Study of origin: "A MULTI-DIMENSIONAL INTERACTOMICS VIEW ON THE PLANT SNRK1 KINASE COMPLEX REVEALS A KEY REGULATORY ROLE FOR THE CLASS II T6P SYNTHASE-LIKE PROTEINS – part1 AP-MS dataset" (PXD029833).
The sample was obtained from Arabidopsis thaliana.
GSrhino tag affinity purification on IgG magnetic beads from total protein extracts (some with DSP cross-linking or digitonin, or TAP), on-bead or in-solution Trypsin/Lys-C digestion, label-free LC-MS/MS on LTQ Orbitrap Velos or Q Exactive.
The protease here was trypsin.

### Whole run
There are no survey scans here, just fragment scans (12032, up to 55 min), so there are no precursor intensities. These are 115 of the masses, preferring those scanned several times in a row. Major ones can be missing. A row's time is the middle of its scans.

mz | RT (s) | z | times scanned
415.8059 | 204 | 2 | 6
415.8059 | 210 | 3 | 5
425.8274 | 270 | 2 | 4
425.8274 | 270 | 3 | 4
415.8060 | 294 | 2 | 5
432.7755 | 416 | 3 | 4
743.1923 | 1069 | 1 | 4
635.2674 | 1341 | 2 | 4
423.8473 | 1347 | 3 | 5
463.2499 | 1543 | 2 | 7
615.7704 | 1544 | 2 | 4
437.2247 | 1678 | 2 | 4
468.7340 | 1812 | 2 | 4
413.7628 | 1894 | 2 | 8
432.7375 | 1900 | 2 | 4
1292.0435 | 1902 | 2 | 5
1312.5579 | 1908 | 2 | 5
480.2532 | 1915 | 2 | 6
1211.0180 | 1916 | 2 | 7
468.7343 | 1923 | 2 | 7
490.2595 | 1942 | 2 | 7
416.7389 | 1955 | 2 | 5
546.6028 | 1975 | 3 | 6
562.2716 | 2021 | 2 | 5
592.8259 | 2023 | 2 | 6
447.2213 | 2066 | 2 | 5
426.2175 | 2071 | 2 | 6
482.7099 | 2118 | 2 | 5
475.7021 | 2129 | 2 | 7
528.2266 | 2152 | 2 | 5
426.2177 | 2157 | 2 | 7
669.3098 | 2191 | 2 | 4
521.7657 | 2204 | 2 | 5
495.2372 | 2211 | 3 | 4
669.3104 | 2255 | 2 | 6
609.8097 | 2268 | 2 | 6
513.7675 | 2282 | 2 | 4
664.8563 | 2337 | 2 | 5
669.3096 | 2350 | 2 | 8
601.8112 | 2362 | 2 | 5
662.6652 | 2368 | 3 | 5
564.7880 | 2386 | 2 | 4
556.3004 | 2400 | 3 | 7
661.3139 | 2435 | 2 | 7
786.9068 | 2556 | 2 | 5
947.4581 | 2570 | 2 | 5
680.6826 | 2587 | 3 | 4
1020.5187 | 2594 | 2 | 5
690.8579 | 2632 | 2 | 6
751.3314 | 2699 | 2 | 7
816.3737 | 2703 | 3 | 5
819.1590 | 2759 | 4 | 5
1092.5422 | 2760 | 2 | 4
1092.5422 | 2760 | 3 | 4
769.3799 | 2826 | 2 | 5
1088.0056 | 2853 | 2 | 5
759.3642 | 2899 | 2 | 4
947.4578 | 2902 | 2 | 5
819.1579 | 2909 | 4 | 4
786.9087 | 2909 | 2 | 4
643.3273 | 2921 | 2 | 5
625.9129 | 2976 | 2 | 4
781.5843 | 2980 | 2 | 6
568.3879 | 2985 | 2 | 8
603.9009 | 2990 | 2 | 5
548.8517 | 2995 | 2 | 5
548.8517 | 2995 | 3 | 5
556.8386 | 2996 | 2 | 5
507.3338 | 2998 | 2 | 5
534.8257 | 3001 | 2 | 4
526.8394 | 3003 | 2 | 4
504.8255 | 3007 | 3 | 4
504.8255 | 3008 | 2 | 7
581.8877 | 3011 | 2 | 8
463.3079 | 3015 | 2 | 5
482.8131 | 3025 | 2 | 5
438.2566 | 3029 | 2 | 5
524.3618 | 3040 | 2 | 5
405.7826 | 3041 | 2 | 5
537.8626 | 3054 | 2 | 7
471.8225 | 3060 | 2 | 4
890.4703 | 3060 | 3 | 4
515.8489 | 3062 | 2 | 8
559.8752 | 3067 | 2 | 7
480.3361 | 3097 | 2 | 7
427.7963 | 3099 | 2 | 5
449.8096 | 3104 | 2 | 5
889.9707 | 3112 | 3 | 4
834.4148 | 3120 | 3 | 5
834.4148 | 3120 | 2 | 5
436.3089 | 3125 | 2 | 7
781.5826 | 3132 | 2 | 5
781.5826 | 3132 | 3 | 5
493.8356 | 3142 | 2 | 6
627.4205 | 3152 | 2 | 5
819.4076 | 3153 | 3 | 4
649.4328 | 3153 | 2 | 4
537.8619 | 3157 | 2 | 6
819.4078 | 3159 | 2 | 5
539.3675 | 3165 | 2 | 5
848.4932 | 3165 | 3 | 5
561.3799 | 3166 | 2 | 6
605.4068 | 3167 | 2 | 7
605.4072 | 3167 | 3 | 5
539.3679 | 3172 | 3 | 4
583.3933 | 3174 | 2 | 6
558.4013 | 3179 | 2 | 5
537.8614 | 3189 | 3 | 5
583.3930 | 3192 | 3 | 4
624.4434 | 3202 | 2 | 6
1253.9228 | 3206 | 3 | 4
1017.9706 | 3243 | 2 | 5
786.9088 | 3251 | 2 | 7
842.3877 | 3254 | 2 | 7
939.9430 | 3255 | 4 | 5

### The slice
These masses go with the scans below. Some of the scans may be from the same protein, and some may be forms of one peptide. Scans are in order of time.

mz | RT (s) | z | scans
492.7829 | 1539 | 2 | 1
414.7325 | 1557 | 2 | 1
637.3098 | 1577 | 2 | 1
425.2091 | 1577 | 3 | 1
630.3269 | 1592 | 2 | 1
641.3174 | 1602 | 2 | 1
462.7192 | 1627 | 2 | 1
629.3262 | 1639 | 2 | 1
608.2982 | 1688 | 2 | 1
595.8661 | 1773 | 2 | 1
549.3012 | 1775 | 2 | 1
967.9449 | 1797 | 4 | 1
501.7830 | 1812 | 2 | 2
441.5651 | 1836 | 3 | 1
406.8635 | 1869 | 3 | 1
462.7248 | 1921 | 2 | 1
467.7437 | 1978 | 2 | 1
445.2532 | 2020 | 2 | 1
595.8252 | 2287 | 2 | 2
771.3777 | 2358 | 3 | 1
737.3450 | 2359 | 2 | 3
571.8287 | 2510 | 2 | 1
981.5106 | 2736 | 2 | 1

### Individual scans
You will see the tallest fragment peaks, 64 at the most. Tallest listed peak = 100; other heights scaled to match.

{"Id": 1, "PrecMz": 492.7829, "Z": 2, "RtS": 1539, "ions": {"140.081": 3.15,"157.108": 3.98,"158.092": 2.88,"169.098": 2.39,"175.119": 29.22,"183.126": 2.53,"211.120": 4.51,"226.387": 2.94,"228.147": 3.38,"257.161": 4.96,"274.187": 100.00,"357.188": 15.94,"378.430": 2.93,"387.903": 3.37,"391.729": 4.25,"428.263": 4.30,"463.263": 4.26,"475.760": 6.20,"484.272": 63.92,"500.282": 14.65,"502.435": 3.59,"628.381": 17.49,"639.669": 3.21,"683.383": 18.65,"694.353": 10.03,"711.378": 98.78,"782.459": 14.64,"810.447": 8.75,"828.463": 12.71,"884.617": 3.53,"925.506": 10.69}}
Candidate: RAEKPEVR, probability 0.99
Peak assignments: 274.19 = y2 | 711.38 = b6 | 484.27 = prec-17(2+) | 175.12 = y1 | 683.38 = a6 | 628.38 = y5 | 357.19 = b3 | 500.28 = y4 | 828.46 = y7 | 694.35 = b6-17 | 810.45 = b7 | 257.16 = y2-17 | 211.12 = b2-17 | 157.11 = y1-18 | 228.15 = b2 | 158.09 = y1-17

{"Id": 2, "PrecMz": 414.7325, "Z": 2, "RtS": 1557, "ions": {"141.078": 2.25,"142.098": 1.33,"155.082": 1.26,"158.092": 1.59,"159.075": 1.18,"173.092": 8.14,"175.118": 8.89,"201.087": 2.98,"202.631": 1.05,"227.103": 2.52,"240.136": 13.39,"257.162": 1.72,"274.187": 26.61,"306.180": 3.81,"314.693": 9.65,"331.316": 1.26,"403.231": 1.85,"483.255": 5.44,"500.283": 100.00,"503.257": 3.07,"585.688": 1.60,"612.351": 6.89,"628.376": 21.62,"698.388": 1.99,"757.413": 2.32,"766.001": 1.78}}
Compared with scan 1, the neutral mass is about 156.10 Da lighter. The peaks in common include scan 1's y1, y2, y4 and y5. Moved by the same mass: that scan's b3 to 201.09 (b2 here).
Candidate: AEKPEVR, probability 0.99
Peak assignments: 500.28 = y4 | 274.19 = y2 | 628.38 = y5 | 314.69 = y5(2+) | 175.12 = y1 | 173.09 = a2 | 483.26 = y4-17 | 306.18 = y5-17(2+) | 201.09 = b2 | 227.10 = PE internal | 757.41 = y6 | 403.23 = y3 | 257.16 = y2-17 | 158.09 = y1-17

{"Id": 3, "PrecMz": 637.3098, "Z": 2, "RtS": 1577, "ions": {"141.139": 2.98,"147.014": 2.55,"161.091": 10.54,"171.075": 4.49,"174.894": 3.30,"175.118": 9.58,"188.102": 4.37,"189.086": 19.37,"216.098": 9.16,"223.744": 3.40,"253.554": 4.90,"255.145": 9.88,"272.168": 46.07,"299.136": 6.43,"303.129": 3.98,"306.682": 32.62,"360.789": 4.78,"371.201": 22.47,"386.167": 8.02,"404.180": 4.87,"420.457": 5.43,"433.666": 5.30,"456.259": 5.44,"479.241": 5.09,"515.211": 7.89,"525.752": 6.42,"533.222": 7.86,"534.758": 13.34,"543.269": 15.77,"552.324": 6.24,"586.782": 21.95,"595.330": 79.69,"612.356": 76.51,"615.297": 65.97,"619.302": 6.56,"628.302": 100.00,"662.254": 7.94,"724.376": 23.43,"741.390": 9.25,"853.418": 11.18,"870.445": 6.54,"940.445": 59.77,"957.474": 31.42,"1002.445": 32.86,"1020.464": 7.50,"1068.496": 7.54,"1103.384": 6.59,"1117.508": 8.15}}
Candidate: TSQSEEPSRPR, probability 0.99
Peak assignments: 628.30 = prec-18(2+) | 595.33 = y5-17 | 612.36 = y5 | 940.45 = y8-17 | 272.17 = y2 | 1002.45 = b9 | 306.68 = y5(2+) | 957.47 = y8 | 724.38 = y6-17 | 371.20 = y6(2+) | 586.78 = y10(2+) | 189.09 = b2 | 543.27 = y9(2+) | 534.76 = y9-17(2+) | 853.42 = y7-17 | 161.09 = a2 | 255.15 = y2-17 | 175.12 = y1 | 741.39 = y6 | 216.10 = SQ internal | 386.17 = b4-18 | 662.25 = b6 | 515.21 = b5-18 | 533.22 = b5 | 1068.50 = y9-17 | 870.45 = y7 | 299.14 = b3-18 | 479.24 = y8(2+) | 404.18 = b4 | 171.08 = b2-18 | 188.10 = SQ-28 internal | 303.13 = SQS internal

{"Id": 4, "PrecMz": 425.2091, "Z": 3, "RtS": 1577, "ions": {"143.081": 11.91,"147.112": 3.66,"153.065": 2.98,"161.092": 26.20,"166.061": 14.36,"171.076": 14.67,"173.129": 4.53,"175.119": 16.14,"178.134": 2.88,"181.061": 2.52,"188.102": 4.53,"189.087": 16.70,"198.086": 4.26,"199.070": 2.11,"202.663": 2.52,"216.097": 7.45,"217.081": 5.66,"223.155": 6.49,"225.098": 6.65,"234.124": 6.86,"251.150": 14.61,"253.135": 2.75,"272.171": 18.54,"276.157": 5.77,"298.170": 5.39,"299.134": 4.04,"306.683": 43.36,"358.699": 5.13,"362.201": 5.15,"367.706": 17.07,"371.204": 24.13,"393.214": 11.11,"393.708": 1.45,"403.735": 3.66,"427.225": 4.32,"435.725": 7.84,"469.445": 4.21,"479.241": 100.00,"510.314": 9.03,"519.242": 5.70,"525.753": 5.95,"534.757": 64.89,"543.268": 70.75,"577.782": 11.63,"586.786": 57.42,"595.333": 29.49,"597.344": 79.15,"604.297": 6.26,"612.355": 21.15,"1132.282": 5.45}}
The same neutral mass as scan 3, in a different charge state and at about the same time. Recurring here: that scan's y1, y2, y5, y5(2+), y6(2+), y8(2+), y9(2+) and y10(2+).
Candidate: TSQSEEPSRPR, probability 0.99
Peak assignments: 479.24 = y8(2+) | 543.27 = y9(2+) | 534.76 = y9-17(2+) | 586.79 = y10(2+) | 306.68 = y5(2+) | 595.33 = y5-17 | 161.09 = a2 | 371.20 = y6(2+) | 612.36 = y5 | 272.17 = y2 | 189.09 = b2 | 175.12 = y1 | 171.08 = b2-18 | 577.78 = y10-18(2+) | 435.73 = y7(2+) | 216.10 = SQ internal | 217.08 = SE internal | 298.17 = y5-17(2+) | 362.20 = y6-18(2+) | 188.10 = SQ-28 internal | 198.09 = SQ-18 internal | 299.13 = b3-18 | 199.07 = SE-18 internal

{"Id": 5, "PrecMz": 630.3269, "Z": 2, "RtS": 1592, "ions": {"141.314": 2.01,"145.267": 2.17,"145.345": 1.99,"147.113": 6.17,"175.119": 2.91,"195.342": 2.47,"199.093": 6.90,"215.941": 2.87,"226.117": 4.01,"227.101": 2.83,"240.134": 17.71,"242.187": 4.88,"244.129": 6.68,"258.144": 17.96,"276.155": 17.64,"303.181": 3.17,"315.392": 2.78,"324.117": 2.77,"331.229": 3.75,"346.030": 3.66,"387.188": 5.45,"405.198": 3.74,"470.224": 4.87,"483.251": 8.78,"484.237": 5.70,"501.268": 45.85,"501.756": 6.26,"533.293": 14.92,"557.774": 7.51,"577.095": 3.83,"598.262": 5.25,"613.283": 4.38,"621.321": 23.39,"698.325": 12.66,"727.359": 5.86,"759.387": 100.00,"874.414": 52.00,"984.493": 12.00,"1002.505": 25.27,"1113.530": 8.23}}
Candidate: GSIKDPEKEEK, probability 0.99
Peak assignments: 759.39 = y6 | 874.41 = y7 | 501.27 = b5 | 1002.51 = y8 | 621.32 = prec-18(2+) | 258.14 = b3 | 240.13 = b3-18 | 276.16 = y2 | 533.29 = y4 | 984.49 = b9 | 483.25 = b5-18 | 1113.53 = b10 | 244.13 = KD internal | 501.76 = y8(2+) | 147.11 = y1 | 727.36 = b7 | 484.24 = b5-17 | 387.19 = y3-18 | 242.19 = IK internal | 470.22 = KDPE internal | 613.28 = PEKEE internal | 405.20 = y3 | 227.10 = PE internal

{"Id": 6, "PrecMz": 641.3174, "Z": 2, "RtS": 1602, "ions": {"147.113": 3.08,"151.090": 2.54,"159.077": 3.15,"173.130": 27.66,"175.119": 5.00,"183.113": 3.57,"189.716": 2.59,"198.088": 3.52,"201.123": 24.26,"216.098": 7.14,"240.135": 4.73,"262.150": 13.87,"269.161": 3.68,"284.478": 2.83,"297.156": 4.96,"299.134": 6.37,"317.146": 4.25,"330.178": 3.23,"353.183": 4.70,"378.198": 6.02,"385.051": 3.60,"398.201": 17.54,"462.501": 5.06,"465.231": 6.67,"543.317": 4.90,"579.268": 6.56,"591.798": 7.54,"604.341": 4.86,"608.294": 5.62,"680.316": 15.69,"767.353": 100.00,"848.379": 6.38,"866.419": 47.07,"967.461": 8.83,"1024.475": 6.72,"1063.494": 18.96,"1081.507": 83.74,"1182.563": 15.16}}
Candidate: VTGGTVSTNSGSSK, probability 0.99
Peak assignments: 767.35 = y8 | 1081.51 = y12 | 866.42 = y9 | 173.13 = a2 | 201.12 = b2 | 1063.49 = y12-18 | 398.20 = b5-18 | 680.32 = y7 | 1182.56 = y13 | 967.46 = y10 | 216.10 = TN internal | 1024.48 = y11 | 465.23 = y5 | 579.27 = y6 | 378.20 = y4 | 297.16 = b4-18 | 240.14 = b3-18 | 317.15 = TGGT internal | 183.11 = b2-18 | 198.09 = TN-18 internal | 159.08 = TG internal | 147.11 = y1

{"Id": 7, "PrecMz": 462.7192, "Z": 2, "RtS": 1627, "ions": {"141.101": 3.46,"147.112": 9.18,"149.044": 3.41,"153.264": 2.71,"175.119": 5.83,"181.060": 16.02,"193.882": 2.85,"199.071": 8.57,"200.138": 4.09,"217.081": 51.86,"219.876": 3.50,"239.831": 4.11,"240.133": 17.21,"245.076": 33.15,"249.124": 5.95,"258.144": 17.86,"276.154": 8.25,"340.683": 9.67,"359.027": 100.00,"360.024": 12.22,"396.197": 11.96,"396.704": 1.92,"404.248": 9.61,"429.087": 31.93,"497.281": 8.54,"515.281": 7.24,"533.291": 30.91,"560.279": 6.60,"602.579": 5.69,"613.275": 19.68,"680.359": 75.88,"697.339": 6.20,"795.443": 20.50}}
Candidate: DEFEKEK, probability 0.90
Peak assignments: 680.36 = y5 | 217.08 = a2 | 245.08 = b2 | 533.29 = y4 | 258.14 = y2-18 | 396.20 = y6-18(2+) | 340.68 = y5(2+) | 404.25 = y3 | 147.11 = y1 | 276.15 = y2 | 515.28 = y4-18

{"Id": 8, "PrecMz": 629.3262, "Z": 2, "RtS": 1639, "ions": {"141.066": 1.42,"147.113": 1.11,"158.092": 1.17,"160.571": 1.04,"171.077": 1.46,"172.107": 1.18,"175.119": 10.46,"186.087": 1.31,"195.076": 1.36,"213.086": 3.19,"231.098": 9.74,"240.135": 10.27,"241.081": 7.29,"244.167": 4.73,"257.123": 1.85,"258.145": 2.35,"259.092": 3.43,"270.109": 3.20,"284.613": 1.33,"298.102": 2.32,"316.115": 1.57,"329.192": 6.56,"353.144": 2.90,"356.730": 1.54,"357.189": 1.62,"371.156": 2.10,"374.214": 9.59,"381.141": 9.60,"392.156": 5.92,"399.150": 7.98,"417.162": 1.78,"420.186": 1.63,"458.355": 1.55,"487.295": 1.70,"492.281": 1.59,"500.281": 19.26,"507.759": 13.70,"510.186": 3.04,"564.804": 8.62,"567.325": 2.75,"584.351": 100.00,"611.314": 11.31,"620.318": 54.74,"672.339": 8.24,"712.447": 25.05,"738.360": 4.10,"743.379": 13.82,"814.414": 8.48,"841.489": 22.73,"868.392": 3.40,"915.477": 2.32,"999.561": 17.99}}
Candidate: EEGTEKPIAQR, probability 0.99
Peak assignments: 584.35 = y5 | 620.32 = prec-18(2+) | 712.45 = y6 | 841.49 = y7 | 500.28 = y9(2+) | 999.56 = y9 | 175.12 = y1 | 240.14 = EK-18 internal | 231.10 = a2 | 374.21 = y3 | 564.80 = y10(2+) | 399.15 = b4-18 | 241.08 = b2-18 | 259.09 = b2 | 567.33 = y5-17 | 258.15 = EK internal | 298.10 = b3-18 | 417.16 = b4 | 487.30 = y4 | 357.19 = y3-17 | 316.12 = b3 | 356.73 = y6(2+) | 158.09 = y1-17

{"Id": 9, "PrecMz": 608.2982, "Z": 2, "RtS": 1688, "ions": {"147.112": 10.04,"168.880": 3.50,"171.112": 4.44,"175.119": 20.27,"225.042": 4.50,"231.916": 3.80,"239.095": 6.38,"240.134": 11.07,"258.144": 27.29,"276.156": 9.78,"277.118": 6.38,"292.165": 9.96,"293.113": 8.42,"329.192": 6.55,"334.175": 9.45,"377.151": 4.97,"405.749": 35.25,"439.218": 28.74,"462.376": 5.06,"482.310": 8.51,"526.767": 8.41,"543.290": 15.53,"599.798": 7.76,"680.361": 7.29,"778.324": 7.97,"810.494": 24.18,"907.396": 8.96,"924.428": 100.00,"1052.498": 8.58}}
Against scan 7, this peptide measures about 291.16 Da heavier. Recurring here: scan 7's y1, y2 and y5.
Candidate: YKDEFEKEK, probability 0.98
Peak assignments: 924.43 = y7 | 258.14 = y2-18 | 147.11 = y1 | 292.17 = b2 | 276.16 = y2 | 907.40 = y7-17 | 526.77 = y8(2+) | 680.36 = y5 | 277.12 = EF internal

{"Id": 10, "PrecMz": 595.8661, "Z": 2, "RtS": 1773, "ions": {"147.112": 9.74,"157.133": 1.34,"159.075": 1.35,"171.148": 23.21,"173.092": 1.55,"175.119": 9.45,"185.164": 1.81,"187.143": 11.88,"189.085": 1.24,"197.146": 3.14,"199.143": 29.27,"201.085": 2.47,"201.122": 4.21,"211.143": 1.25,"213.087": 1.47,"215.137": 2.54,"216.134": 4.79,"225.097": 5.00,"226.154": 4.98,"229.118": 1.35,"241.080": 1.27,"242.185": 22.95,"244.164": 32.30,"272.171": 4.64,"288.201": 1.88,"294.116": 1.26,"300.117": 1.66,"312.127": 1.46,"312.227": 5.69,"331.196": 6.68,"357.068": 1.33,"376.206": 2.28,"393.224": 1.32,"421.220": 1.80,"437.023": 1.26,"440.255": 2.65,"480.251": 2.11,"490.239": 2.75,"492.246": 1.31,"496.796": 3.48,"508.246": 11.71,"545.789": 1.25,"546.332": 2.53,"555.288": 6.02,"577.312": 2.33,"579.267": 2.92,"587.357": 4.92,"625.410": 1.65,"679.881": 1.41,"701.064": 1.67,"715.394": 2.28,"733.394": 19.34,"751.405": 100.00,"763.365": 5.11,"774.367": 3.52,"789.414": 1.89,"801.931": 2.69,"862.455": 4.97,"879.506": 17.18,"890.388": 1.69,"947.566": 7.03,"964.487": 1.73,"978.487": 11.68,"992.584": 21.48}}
Candidate: VVLKPVSHSPK, probability 0.99
Peak assignments: 751.41 = y7 | 244.16 = y2 | 199.14 = b2 | 171.15 = a2 | 242.19 = LK internal | 992.58 = y9 | 733.39 = y7-18 | 879.51 = y8 | 508.25 = PVSHS internal | 147.11 = y1 | 947.57 = b9 | 331.20 = y3 | 555.29 = y5 | 312.23 = b3 | 225.10 = SH internal | 226.15 = y2-18 | 496.80 = y9(2+) | 440.26 = y8(2+) | 546.33 = y10(2+) | 376.21 = y7(2+) | 421.22 = PVSH internal | 312.13 = SHS internal | 294.12 = SHS-18 internal

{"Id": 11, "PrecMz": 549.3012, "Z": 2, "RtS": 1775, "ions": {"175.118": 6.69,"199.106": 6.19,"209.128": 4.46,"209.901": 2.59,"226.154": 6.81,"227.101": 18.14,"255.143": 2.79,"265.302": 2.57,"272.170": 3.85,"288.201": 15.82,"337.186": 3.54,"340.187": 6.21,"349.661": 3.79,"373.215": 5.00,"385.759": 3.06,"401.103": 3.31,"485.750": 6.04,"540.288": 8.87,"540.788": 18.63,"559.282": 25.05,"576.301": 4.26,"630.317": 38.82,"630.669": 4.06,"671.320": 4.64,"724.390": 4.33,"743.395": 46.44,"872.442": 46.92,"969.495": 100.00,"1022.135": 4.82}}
Candidate: KPELAGETPR, probability 0.99
Peak assignments: 969.50 = y9 | 872.44 = y8 | 743.40 = y7 | 630.32 = y6 | 559.28 = y5 | 540.79 = prec-17(2+) | 227.10 = PE internal | 540.29 = prec-18(2+) | 226.15 = b2 | 175.12 = y1 | 340.19 = PEL internal | 199.11 = TP internal | 373.22 = y3 | 209.13 = b2-17 | 272.17 = y2 | 337.19 = b3-18 | 255.14 = y2-17

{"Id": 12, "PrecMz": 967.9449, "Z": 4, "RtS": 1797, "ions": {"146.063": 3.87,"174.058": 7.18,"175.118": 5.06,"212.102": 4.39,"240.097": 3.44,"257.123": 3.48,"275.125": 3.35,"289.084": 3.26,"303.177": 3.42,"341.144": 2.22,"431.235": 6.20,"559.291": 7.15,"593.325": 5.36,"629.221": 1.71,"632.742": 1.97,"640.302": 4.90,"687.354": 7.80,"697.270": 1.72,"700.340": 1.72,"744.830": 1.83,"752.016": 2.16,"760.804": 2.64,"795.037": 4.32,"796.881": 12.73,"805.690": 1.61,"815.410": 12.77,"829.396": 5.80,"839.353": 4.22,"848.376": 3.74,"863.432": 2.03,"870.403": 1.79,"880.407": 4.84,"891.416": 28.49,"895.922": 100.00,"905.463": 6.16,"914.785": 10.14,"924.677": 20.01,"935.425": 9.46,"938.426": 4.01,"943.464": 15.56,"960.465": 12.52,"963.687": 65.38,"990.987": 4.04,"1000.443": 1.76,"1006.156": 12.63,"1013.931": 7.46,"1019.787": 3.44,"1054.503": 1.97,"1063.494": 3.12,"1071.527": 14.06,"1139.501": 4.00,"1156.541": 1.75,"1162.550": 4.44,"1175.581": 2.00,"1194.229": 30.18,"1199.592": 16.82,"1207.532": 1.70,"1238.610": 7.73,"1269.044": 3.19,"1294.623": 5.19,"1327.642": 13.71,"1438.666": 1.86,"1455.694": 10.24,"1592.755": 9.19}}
Candidate: (+42.01)-MDPNESHHHHQQQQLHHLHQQQQQQQQQQR, probability 0.99
Peak assignments: 895.92 = y28(4+) | 963.69 = prec-17(4+) | 1194.23 = y28(3+) | 924.68 = y29(4+) | 1199.59 = y9 | 943.46 = y7 | 1071.53 = y8 | 1327.64 = y10 | 815.41 = y6 | 796.88 = y12(2+) | 1006.16 = y23(3+) | 960.47 = y22(3+) | 1455.69 = y11 | 914.79 = y21(3+) | 1592.76 = y12 | 687.35 = y5 | 1013.93 = b16(2+) | 174.06 = b1 | 559.29 = y4 | 431.24 = y3 | 1294.62 = y20-17(2+) | 175.12 = y1 | 212.10 = PN internal | 146.06 = a1 | 257.12 = QQ internal | 303.18 = y2 | 275.13 = HH internal | 289.08 = b2 | 760.80 = b12(2+) | 341.14 = PNE internal | 1054.50 = y8-17 | 632.74 = b10(2+) | 1438.67 = y11-17 | 629.22 = b5 | 1207.53 = b19(2+)

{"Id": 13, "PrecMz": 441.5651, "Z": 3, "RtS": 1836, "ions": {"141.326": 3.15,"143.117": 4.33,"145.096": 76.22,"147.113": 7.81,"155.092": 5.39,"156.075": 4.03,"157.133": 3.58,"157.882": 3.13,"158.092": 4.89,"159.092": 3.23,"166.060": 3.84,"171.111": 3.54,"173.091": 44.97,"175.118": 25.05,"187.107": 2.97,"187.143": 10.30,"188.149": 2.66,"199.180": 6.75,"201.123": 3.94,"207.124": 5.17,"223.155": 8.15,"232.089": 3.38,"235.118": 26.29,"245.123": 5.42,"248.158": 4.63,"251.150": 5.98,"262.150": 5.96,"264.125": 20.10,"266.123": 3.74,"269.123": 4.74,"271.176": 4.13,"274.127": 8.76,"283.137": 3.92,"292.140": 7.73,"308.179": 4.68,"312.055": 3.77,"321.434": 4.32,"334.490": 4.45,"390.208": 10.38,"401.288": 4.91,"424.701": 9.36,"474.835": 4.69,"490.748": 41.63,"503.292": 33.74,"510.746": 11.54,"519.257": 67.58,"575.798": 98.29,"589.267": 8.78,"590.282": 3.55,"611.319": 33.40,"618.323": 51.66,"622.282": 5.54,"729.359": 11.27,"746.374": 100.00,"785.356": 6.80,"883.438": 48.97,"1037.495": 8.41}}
Candidate: TALGPHQDLQSR, probability 0.99
Peak assignments: 746.37 = y6 | 575.80 = y10(2+) | 145.10 = a2 | 519.26 = y9(2+) | 618.32 = y5 | 883.44 = y7 | 173.09 = b2 | 490.75 = y8(2+) | 503.29 = y4 | 611.32 = y11(2+) | 235.12 = PH internal | 175.12 = y1 | 510.75 = y9-17(2+) | 390.21 = y3 | 292.14 = GPH internal | 262.15 = y2 | 245.12 = y2-17 | 207.12 = PH-28 internal | 158.09 = y1-17 | 143.12 = LG-28 internal | 266.12 = HQ internal | 171.11 = LG internal

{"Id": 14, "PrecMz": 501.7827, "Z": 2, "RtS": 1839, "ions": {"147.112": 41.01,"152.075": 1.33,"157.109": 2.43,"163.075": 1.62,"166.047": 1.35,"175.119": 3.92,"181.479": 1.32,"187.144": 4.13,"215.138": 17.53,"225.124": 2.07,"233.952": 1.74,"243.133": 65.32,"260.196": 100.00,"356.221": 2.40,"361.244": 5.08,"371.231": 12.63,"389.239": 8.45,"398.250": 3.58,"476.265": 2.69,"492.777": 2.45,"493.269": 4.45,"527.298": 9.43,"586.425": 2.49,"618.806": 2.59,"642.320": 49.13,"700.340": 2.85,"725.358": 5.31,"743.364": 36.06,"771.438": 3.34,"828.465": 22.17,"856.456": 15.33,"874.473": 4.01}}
Candidate: RQLEDTLK, probability 0.99
Peak assignments: 260.20 = y2 | 243.13 = LE internal | 642.32 = b5 | 147.11 = y1 | 743.36 = b6 | 215.14 = TL internal | 856.46 = b7 | 527.30 = b4 | 725.36 = b6-18 | 361.24 = y3 | 493.27 = prec-17(2+) | 187.14 = TL-28 internal | 398.25 = b3 | 476.27 = y4 | 492.78 = prec-18(2+) | 225.12 = LE-18 internal

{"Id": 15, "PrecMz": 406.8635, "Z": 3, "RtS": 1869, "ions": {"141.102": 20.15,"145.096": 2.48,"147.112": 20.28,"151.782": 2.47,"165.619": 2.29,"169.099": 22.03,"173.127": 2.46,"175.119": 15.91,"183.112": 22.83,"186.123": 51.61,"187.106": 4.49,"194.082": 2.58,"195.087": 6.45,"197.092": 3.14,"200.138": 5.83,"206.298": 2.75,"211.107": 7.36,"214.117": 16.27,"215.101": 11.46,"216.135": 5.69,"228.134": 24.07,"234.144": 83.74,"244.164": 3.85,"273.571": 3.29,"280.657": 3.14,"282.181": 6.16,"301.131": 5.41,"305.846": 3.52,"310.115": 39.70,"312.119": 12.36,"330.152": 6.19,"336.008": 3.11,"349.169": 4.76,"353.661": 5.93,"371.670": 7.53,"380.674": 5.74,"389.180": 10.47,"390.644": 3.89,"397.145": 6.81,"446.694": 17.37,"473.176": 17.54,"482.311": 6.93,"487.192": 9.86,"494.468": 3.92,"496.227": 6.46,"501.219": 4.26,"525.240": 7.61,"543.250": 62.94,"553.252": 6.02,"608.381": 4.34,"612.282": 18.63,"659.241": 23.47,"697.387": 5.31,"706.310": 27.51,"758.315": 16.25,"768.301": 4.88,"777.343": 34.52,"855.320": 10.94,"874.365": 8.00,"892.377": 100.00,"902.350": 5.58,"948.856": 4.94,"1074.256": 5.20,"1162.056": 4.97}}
Candidate: LNVDAYHGDSK, probability 0.99
Peak assignments: 892.38 = y8 | 234.14 = y2 | 543.25 = y5 | 186.12 = NV-28 internal | 310.12 = HGD internal | 777.34 = y7 | 706.31 = y6 | 228.13 = b2 | 147.11 = y1 | 473.18 = YHGD internal | 446.69 = y8(2+) | 214.12 = NV internal | 215.10 = VD internal | 389.18 = y7(2+) | 487.19 = DAYH internal | 874.37 = y8-18 | 525.24 = y5-18 | 211.11 = b2-17 | 397.15 = HGDS internal | 496.23 = y9(2+) | 195.09 = y4-17(2+) | 553.25 = y10(2+) | 353.66 = y6(2+) | 200.14 = a2 | 216.14 = y2-18 | 301.13 = YH internal | 349.17 = y3 | 187.11 = VD-28 internal

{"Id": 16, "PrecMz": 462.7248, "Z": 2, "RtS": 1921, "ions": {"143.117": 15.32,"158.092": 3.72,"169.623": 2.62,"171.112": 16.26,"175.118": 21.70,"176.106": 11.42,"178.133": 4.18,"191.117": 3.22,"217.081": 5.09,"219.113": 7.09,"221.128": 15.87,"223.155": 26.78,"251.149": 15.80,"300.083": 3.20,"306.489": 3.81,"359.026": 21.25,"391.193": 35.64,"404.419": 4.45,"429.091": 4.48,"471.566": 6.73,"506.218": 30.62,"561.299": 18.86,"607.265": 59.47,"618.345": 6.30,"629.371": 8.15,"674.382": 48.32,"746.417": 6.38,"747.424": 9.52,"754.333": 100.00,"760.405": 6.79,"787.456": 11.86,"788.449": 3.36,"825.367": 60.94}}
Candidate: VAFTDSER, probability 0.99
Peak assignments: 754.33 = y6 | 825.37 = y7 | 607.27 = y5 | 391.19 = y3 | 506.22 = y4 | 175.12 = y1 | 171.11 = b2 | 143.12 = a2 | 219.11 = AF internal | 217.08 = TD internal | 158.09 = y1-17 | 191.12 = AF-28 internal

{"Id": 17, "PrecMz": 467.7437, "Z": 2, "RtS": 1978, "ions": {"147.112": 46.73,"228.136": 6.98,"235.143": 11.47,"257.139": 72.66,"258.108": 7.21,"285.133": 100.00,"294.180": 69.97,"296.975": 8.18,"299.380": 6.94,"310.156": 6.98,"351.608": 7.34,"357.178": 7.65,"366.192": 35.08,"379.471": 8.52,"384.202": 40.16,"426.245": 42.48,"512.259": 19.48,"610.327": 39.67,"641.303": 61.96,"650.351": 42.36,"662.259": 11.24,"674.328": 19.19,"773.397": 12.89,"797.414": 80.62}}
Candidate: HFVQEFK, probability 0.99
Peak assignments: 285.13 = b2 | 797.41 = y6 | 257.14 = a2 | 294.18 = y2 | 641.30 = b5 | 147.11 = y1 | 650.35 = y5 | 384.20 = b3 | 366.19 = b3-18 | 512.26 = b4 | 357.18 = VQE internal | 258.11 = QE internal

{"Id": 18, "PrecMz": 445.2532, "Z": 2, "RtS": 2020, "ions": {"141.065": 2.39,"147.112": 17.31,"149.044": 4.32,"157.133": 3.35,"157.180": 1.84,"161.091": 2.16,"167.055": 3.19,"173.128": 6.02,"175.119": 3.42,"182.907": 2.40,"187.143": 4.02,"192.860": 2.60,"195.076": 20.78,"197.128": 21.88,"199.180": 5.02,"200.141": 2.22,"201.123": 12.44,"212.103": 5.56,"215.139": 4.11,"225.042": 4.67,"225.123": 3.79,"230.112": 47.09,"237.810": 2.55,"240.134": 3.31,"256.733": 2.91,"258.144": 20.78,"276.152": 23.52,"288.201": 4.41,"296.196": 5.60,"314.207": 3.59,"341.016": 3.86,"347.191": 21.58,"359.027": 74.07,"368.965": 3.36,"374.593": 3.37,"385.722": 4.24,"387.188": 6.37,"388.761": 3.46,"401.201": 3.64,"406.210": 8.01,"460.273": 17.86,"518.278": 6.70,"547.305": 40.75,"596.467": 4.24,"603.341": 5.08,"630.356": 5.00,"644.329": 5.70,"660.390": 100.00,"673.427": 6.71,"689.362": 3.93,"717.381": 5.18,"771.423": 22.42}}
Candidate: TQLSLAEK, probability 0.99
Peak assignments: 660.39 = y6 | 230.11 = b2 | 547.31 = y5 | 276.15 = y2 | 771.42 = y7-17 | 347.19 = y3 | 258.14 = y2-18 | 460.27 = y4 | 147.11 = y1 | 201.12 = LS internal | 173.13 = LS-28 internal | 296.20 = LSL-18 internal | 212.10 = b2-18 | 385.72 = y7-18(2+) | 401.20 = SLAE internal | 314.21 = LSL internal

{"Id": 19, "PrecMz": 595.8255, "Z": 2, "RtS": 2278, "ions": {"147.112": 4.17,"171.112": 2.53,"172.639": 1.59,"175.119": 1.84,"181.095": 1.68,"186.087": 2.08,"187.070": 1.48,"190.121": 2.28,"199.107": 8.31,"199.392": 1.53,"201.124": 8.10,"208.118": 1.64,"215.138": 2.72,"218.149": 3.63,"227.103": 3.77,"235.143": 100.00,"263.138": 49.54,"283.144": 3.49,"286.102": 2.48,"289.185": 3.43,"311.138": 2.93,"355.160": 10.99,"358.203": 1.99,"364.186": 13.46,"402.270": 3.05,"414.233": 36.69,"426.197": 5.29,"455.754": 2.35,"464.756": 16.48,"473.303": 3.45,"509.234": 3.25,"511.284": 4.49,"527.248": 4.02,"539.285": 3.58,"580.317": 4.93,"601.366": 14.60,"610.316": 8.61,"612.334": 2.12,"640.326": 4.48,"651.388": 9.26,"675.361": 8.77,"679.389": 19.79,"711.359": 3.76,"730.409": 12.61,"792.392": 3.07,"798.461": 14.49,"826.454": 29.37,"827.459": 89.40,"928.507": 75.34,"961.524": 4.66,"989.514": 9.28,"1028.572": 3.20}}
Candidate: YVTPEQALAAK, probability 0.99
Peak assignments: 235.14 = a2 | 827.46 = y8 | 928.51 = y9 | 263.14 = b2 | 414.23 = y8(2+) | 464.76 = y9(2+) | 601.37 = y6 | 364.19 = b3 | 730.41 = y7 | 355.16 = PEQ internal | 610.32 = PEQALA internal | 199.11 = TP internal | 201.12 = y2-17 | 426.20 = PEQA internal | 147.11 = y1 | 227.10 = PE internal | 218.15 = y2 | 539.29 = PEQAL internal | 473.30 = y5 | 289.19 = y3 | 402.27 = y4 | 171.11 = TP-28 internal | 455.75 = y9-18(2+) | 181.10 = TP-18 internal

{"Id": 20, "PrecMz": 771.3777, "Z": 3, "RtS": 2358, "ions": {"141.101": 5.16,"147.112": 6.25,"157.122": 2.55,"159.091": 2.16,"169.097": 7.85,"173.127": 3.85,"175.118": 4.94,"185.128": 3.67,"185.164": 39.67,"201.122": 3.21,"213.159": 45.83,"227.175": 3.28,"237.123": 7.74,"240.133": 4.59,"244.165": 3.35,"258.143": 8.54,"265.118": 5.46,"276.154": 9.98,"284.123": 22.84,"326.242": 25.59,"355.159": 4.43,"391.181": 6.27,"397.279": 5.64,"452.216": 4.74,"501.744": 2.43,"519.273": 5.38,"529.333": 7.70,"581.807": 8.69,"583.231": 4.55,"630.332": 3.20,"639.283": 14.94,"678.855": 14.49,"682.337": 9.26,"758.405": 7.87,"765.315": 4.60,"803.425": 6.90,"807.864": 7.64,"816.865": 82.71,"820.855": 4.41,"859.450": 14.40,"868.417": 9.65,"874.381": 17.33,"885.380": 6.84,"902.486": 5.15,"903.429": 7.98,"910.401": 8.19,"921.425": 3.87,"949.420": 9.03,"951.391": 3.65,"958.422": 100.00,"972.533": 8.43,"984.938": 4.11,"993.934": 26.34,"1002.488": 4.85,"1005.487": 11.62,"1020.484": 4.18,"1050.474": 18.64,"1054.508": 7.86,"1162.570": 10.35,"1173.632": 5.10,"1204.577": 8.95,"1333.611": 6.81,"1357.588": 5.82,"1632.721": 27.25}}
Candidate: VILAPADPSDEAQHWYKDEK, probability 0.99
Peak assignments: 958.42 = y16(2+) | 816.87 = y13(2+) | 213.16 = b2 | 185.16 = a2 | 1632.72 = y13 | 993.93 = y17(2+) | 326.24 = b3 | 284.12 = PAD internal | 1050.47 = y18(2+) | 874.38 = y14(2+) | 276.15 = y2 | 868.42 = y6 | 682.34 = y5 | 949.42 = y16-18(2+) | 1204.58 = y9 | 258.14 = y2-18 | 169.10 = AP internal | 807.86 = y13-18(2+) | 1333.61 = y10 | 391.18 = y3 | 147.11 = y1 | 397.28 = b4 | 519.27 = y4 | 141.10 = AP-28 internal | 240.13 = APA internal | 583.23 = PADPSD internal | 355.16 = APAD internal | 984.94 = y17-18(2+) | 185.13 = LA internal | 227.18 = IL internal | 159.09 = W immonium

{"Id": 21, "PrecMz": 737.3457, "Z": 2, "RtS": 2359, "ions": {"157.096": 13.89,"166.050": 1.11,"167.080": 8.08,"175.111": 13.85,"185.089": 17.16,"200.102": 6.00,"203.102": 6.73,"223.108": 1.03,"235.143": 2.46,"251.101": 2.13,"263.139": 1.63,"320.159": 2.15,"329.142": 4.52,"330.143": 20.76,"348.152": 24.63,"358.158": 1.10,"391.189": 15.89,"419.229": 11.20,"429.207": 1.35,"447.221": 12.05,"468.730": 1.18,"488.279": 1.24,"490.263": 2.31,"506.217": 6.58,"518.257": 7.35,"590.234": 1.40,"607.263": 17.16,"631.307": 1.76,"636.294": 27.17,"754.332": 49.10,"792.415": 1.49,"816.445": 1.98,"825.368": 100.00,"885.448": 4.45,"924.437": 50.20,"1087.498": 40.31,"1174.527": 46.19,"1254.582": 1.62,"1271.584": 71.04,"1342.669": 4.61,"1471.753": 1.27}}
Against scan 16, the neutral mass is about 549.24 Da heavier. Recurring here: scan 16's y3, y4, y5, y6 and y7.
Candidate: TTPSYVAFTDSER, probability 0.99
Peak assignments: 825.37 = y7 | 1271.58 = y11 | 924.44 = y8 | 754.33 = y6 | 1174.53 = y10 | 1087.50 = y9 | 636.29 = y11(2+) | 348.15 = PSY internal | 330.14 = PSY-18 internal | 185.09 = b2-18 | 607.26 = y5 | 391.19 = y3 | 447.22 = PSYV internal | 419.23 = VAFT internal | 518.26 = PSYVA internal | 203.10 = b2 | 506.22 = y4 | 235.14 = YV-28 internal | 320.16 = AFT internal | 251.10 = SY internal | 631.31 = b6-18 | 263.14 = YV internal | 590.23 = y5-17 | 223.11 = SY-28 internal

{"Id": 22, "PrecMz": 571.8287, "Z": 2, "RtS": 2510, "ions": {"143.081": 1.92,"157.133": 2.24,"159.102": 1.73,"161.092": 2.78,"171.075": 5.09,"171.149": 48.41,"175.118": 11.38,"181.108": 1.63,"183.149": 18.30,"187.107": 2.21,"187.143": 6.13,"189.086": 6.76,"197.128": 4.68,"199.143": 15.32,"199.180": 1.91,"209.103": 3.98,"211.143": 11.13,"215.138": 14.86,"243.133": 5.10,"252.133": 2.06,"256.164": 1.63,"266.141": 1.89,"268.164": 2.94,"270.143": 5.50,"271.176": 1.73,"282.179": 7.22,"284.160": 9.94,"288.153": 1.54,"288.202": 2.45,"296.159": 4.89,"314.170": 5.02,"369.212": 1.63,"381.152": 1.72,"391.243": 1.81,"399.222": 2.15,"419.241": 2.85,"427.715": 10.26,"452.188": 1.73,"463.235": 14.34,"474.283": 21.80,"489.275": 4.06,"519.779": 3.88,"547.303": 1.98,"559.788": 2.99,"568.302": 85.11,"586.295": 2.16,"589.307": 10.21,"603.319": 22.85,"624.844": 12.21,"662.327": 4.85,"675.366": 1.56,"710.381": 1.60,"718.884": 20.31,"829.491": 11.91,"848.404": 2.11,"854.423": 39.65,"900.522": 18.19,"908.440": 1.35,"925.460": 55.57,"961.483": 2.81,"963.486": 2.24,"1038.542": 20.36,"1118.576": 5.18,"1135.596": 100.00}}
Candidate: ELALLNSNLR, probability 0.80
Peak assignments: 603.32 = y5 | 900.52 = y8 | 215.14 = a2 | 829.49 = y7 | 175.12 = y1 | 243.13 = b2 | 314.17 = b3 | 296.16 = b3-18 | 489.28 = y4 | 288.20 = y2 | 586.30 = y5-17 | 271.18 = y2-17

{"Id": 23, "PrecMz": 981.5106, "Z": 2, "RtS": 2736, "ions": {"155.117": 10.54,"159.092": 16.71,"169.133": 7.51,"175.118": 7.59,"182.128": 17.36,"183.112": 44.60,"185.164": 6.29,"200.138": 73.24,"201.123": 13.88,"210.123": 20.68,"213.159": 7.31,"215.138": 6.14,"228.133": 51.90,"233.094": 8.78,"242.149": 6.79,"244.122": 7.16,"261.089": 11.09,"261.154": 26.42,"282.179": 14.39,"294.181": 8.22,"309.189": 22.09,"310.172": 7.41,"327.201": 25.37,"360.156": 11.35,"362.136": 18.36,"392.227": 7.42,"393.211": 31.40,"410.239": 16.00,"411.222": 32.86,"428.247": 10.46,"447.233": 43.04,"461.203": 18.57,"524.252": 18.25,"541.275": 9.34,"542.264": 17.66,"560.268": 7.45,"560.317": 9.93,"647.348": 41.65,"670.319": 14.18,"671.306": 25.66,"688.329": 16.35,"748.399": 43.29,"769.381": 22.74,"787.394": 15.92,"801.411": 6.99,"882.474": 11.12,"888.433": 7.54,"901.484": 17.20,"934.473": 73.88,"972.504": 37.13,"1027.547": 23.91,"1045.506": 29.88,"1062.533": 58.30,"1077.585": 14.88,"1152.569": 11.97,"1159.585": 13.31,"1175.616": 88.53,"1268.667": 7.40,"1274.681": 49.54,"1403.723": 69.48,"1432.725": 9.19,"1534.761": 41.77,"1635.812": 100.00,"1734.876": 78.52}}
Candidate: QVVTMEVIQWTSLWNK, probability 0.99
Peak assignments: 1635.81 = y13 | 1175.62 = y9 | 1734.88 = y14 | 934.47 = y7 | 200.14 = a2 | 1403.72 = y11 | 1062.53 = y8 | 228.13 = b2 | 1274.68 = y10 | 183.11 = VT-18 internal | 748.40 = y6 | 447.23 = y3 | 1534.76 = y12 | 647.35 = y5 | 972.50 = prec-18(2+) | 411.22 = b4-17 | 1045.51 = y8-17 | 261.15 = y2 | 671.31 = b6-17 | 327.20 = b3 | 769.38 = b7-18 | 309.19 = b3-18 | 210.12 = b2-18 | 461.20 = VTME internal | 362.14 = TME internal | 542.26 = b5-17 | 159.09 = W immonium | 688.33 = b6 | 410.24 = b4-18 | 787.39 = b7 | 670.32 = b6-18 | 201.12 = VT internal | 360.16 = MEV internal | 882.47 = b8-18 | 261.09 = ME internal | 428.25 = b4 | 560.32 = y4 | 541.28 = b5-18 | 233.09 = TM internal | 310.17 = b3-17 | 213.16 = VI internal | 242.15 = IQ internal | 185.16 = VI-28 internal

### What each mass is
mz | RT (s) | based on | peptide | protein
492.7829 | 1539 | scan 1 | RAEKPEVR | RPL24A (or a close relative)
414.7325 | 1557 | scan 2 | AEKPEVR | RPL24A (or a close relative)
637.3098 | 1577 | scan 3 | TSQSEEPSRPR | RNU1
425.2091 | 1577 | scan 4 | TSQSEEPSRPR | RNU1
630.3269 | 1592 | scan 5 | GSIKDPEKEEK | At3g08620
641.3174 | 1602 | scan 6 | VTGGTVSTNSGSSK | AHL14
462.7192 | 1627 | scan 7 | DEFEKEK | RPN5A
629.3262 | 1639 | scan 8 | EEGTEKPIAQR | K Homology domain-containing protein (A0A654EQR5)
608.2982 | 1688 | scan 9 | YKDEFEKEK | RPN5A
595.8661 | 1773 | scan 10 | VVLKPVSHSPK | CLMP1
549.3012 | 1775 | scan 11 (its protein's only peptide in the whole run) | KPELAGETPR | MIND1 (rests on one peptide)
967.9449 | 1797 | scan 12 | (+42.01)-MDPNESHHHHQQQQLHHLHQQQQQQQQQQR | AHL14
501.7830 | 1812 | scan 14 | RQLEDTLK | ELF5
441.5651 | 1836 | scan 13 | TALGPHQDLQSR | CLMP1
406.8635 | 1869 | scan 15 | LNVDAYHGDSK | EULS3
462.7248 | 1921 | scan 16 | VAFTDSER | HSP70-1 (or a close relative)
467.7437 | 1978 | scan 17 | HFVQEFK | HSP70-1 (or a close relative)
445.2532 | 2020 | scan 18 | TQLSLAEK | TIF3F1
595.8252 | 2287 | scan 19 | YVTPEQALAAK | AHL14
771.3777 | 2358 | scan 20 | VILAPADPSDEAQHWYKDEK | EULS3
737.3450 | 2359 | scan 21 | TTPSYVAFTDSER | HSP70-1 (or a close relative)
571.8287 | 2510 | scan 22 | ELALLNSNLR (uncertain) | At3g08620, if the peptide is right
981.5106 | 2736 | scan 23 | QVVTMEVIQWTSLWNK | RPN5A

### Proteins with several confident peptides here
- Scans 1 and 2: 2 peptides of Large ribosomal subunit protein eL24z (RPL24A, Q42347). These scans cover residues 97-104 of its 164 residues. Each could also come from a close relative.
- Scans 6, 12 and 19: 3 peptides of AT-hook motif nuclear-localized protein 14 (AHL14, A1L4X7). These scans cover residues 1-30, 114-124 and 144-157 of its 411 residues.
- Scans 7, 9 and 23: 3 peptides of 26S proteasome non-ATPase regulatory subunit 12 homolog A (RPN5A, Q9FIB6). These scans cover residues 298-322 of its 442 residues.
- Scans 10 and 13: 2 peptides of Protein CLMP1 (CLMP1, O48802). These scans cover residues 170-181 and 255-265 of its 751 residues.
- Scans 15 and 20: 2 peptides of Ricin B-like lectin EULS3 (EULS3, Q945P1). These scans cover residues 188-207 and 279-289 of its 317 residues.
- Scans 16, 17 and 21: 3 peptides of Heat shock 70 kDa protein 1 (HSP70-1, P22953). These scans cover residues 40-52 and 246-252 of its 651 residues. Each could also come from a close relative.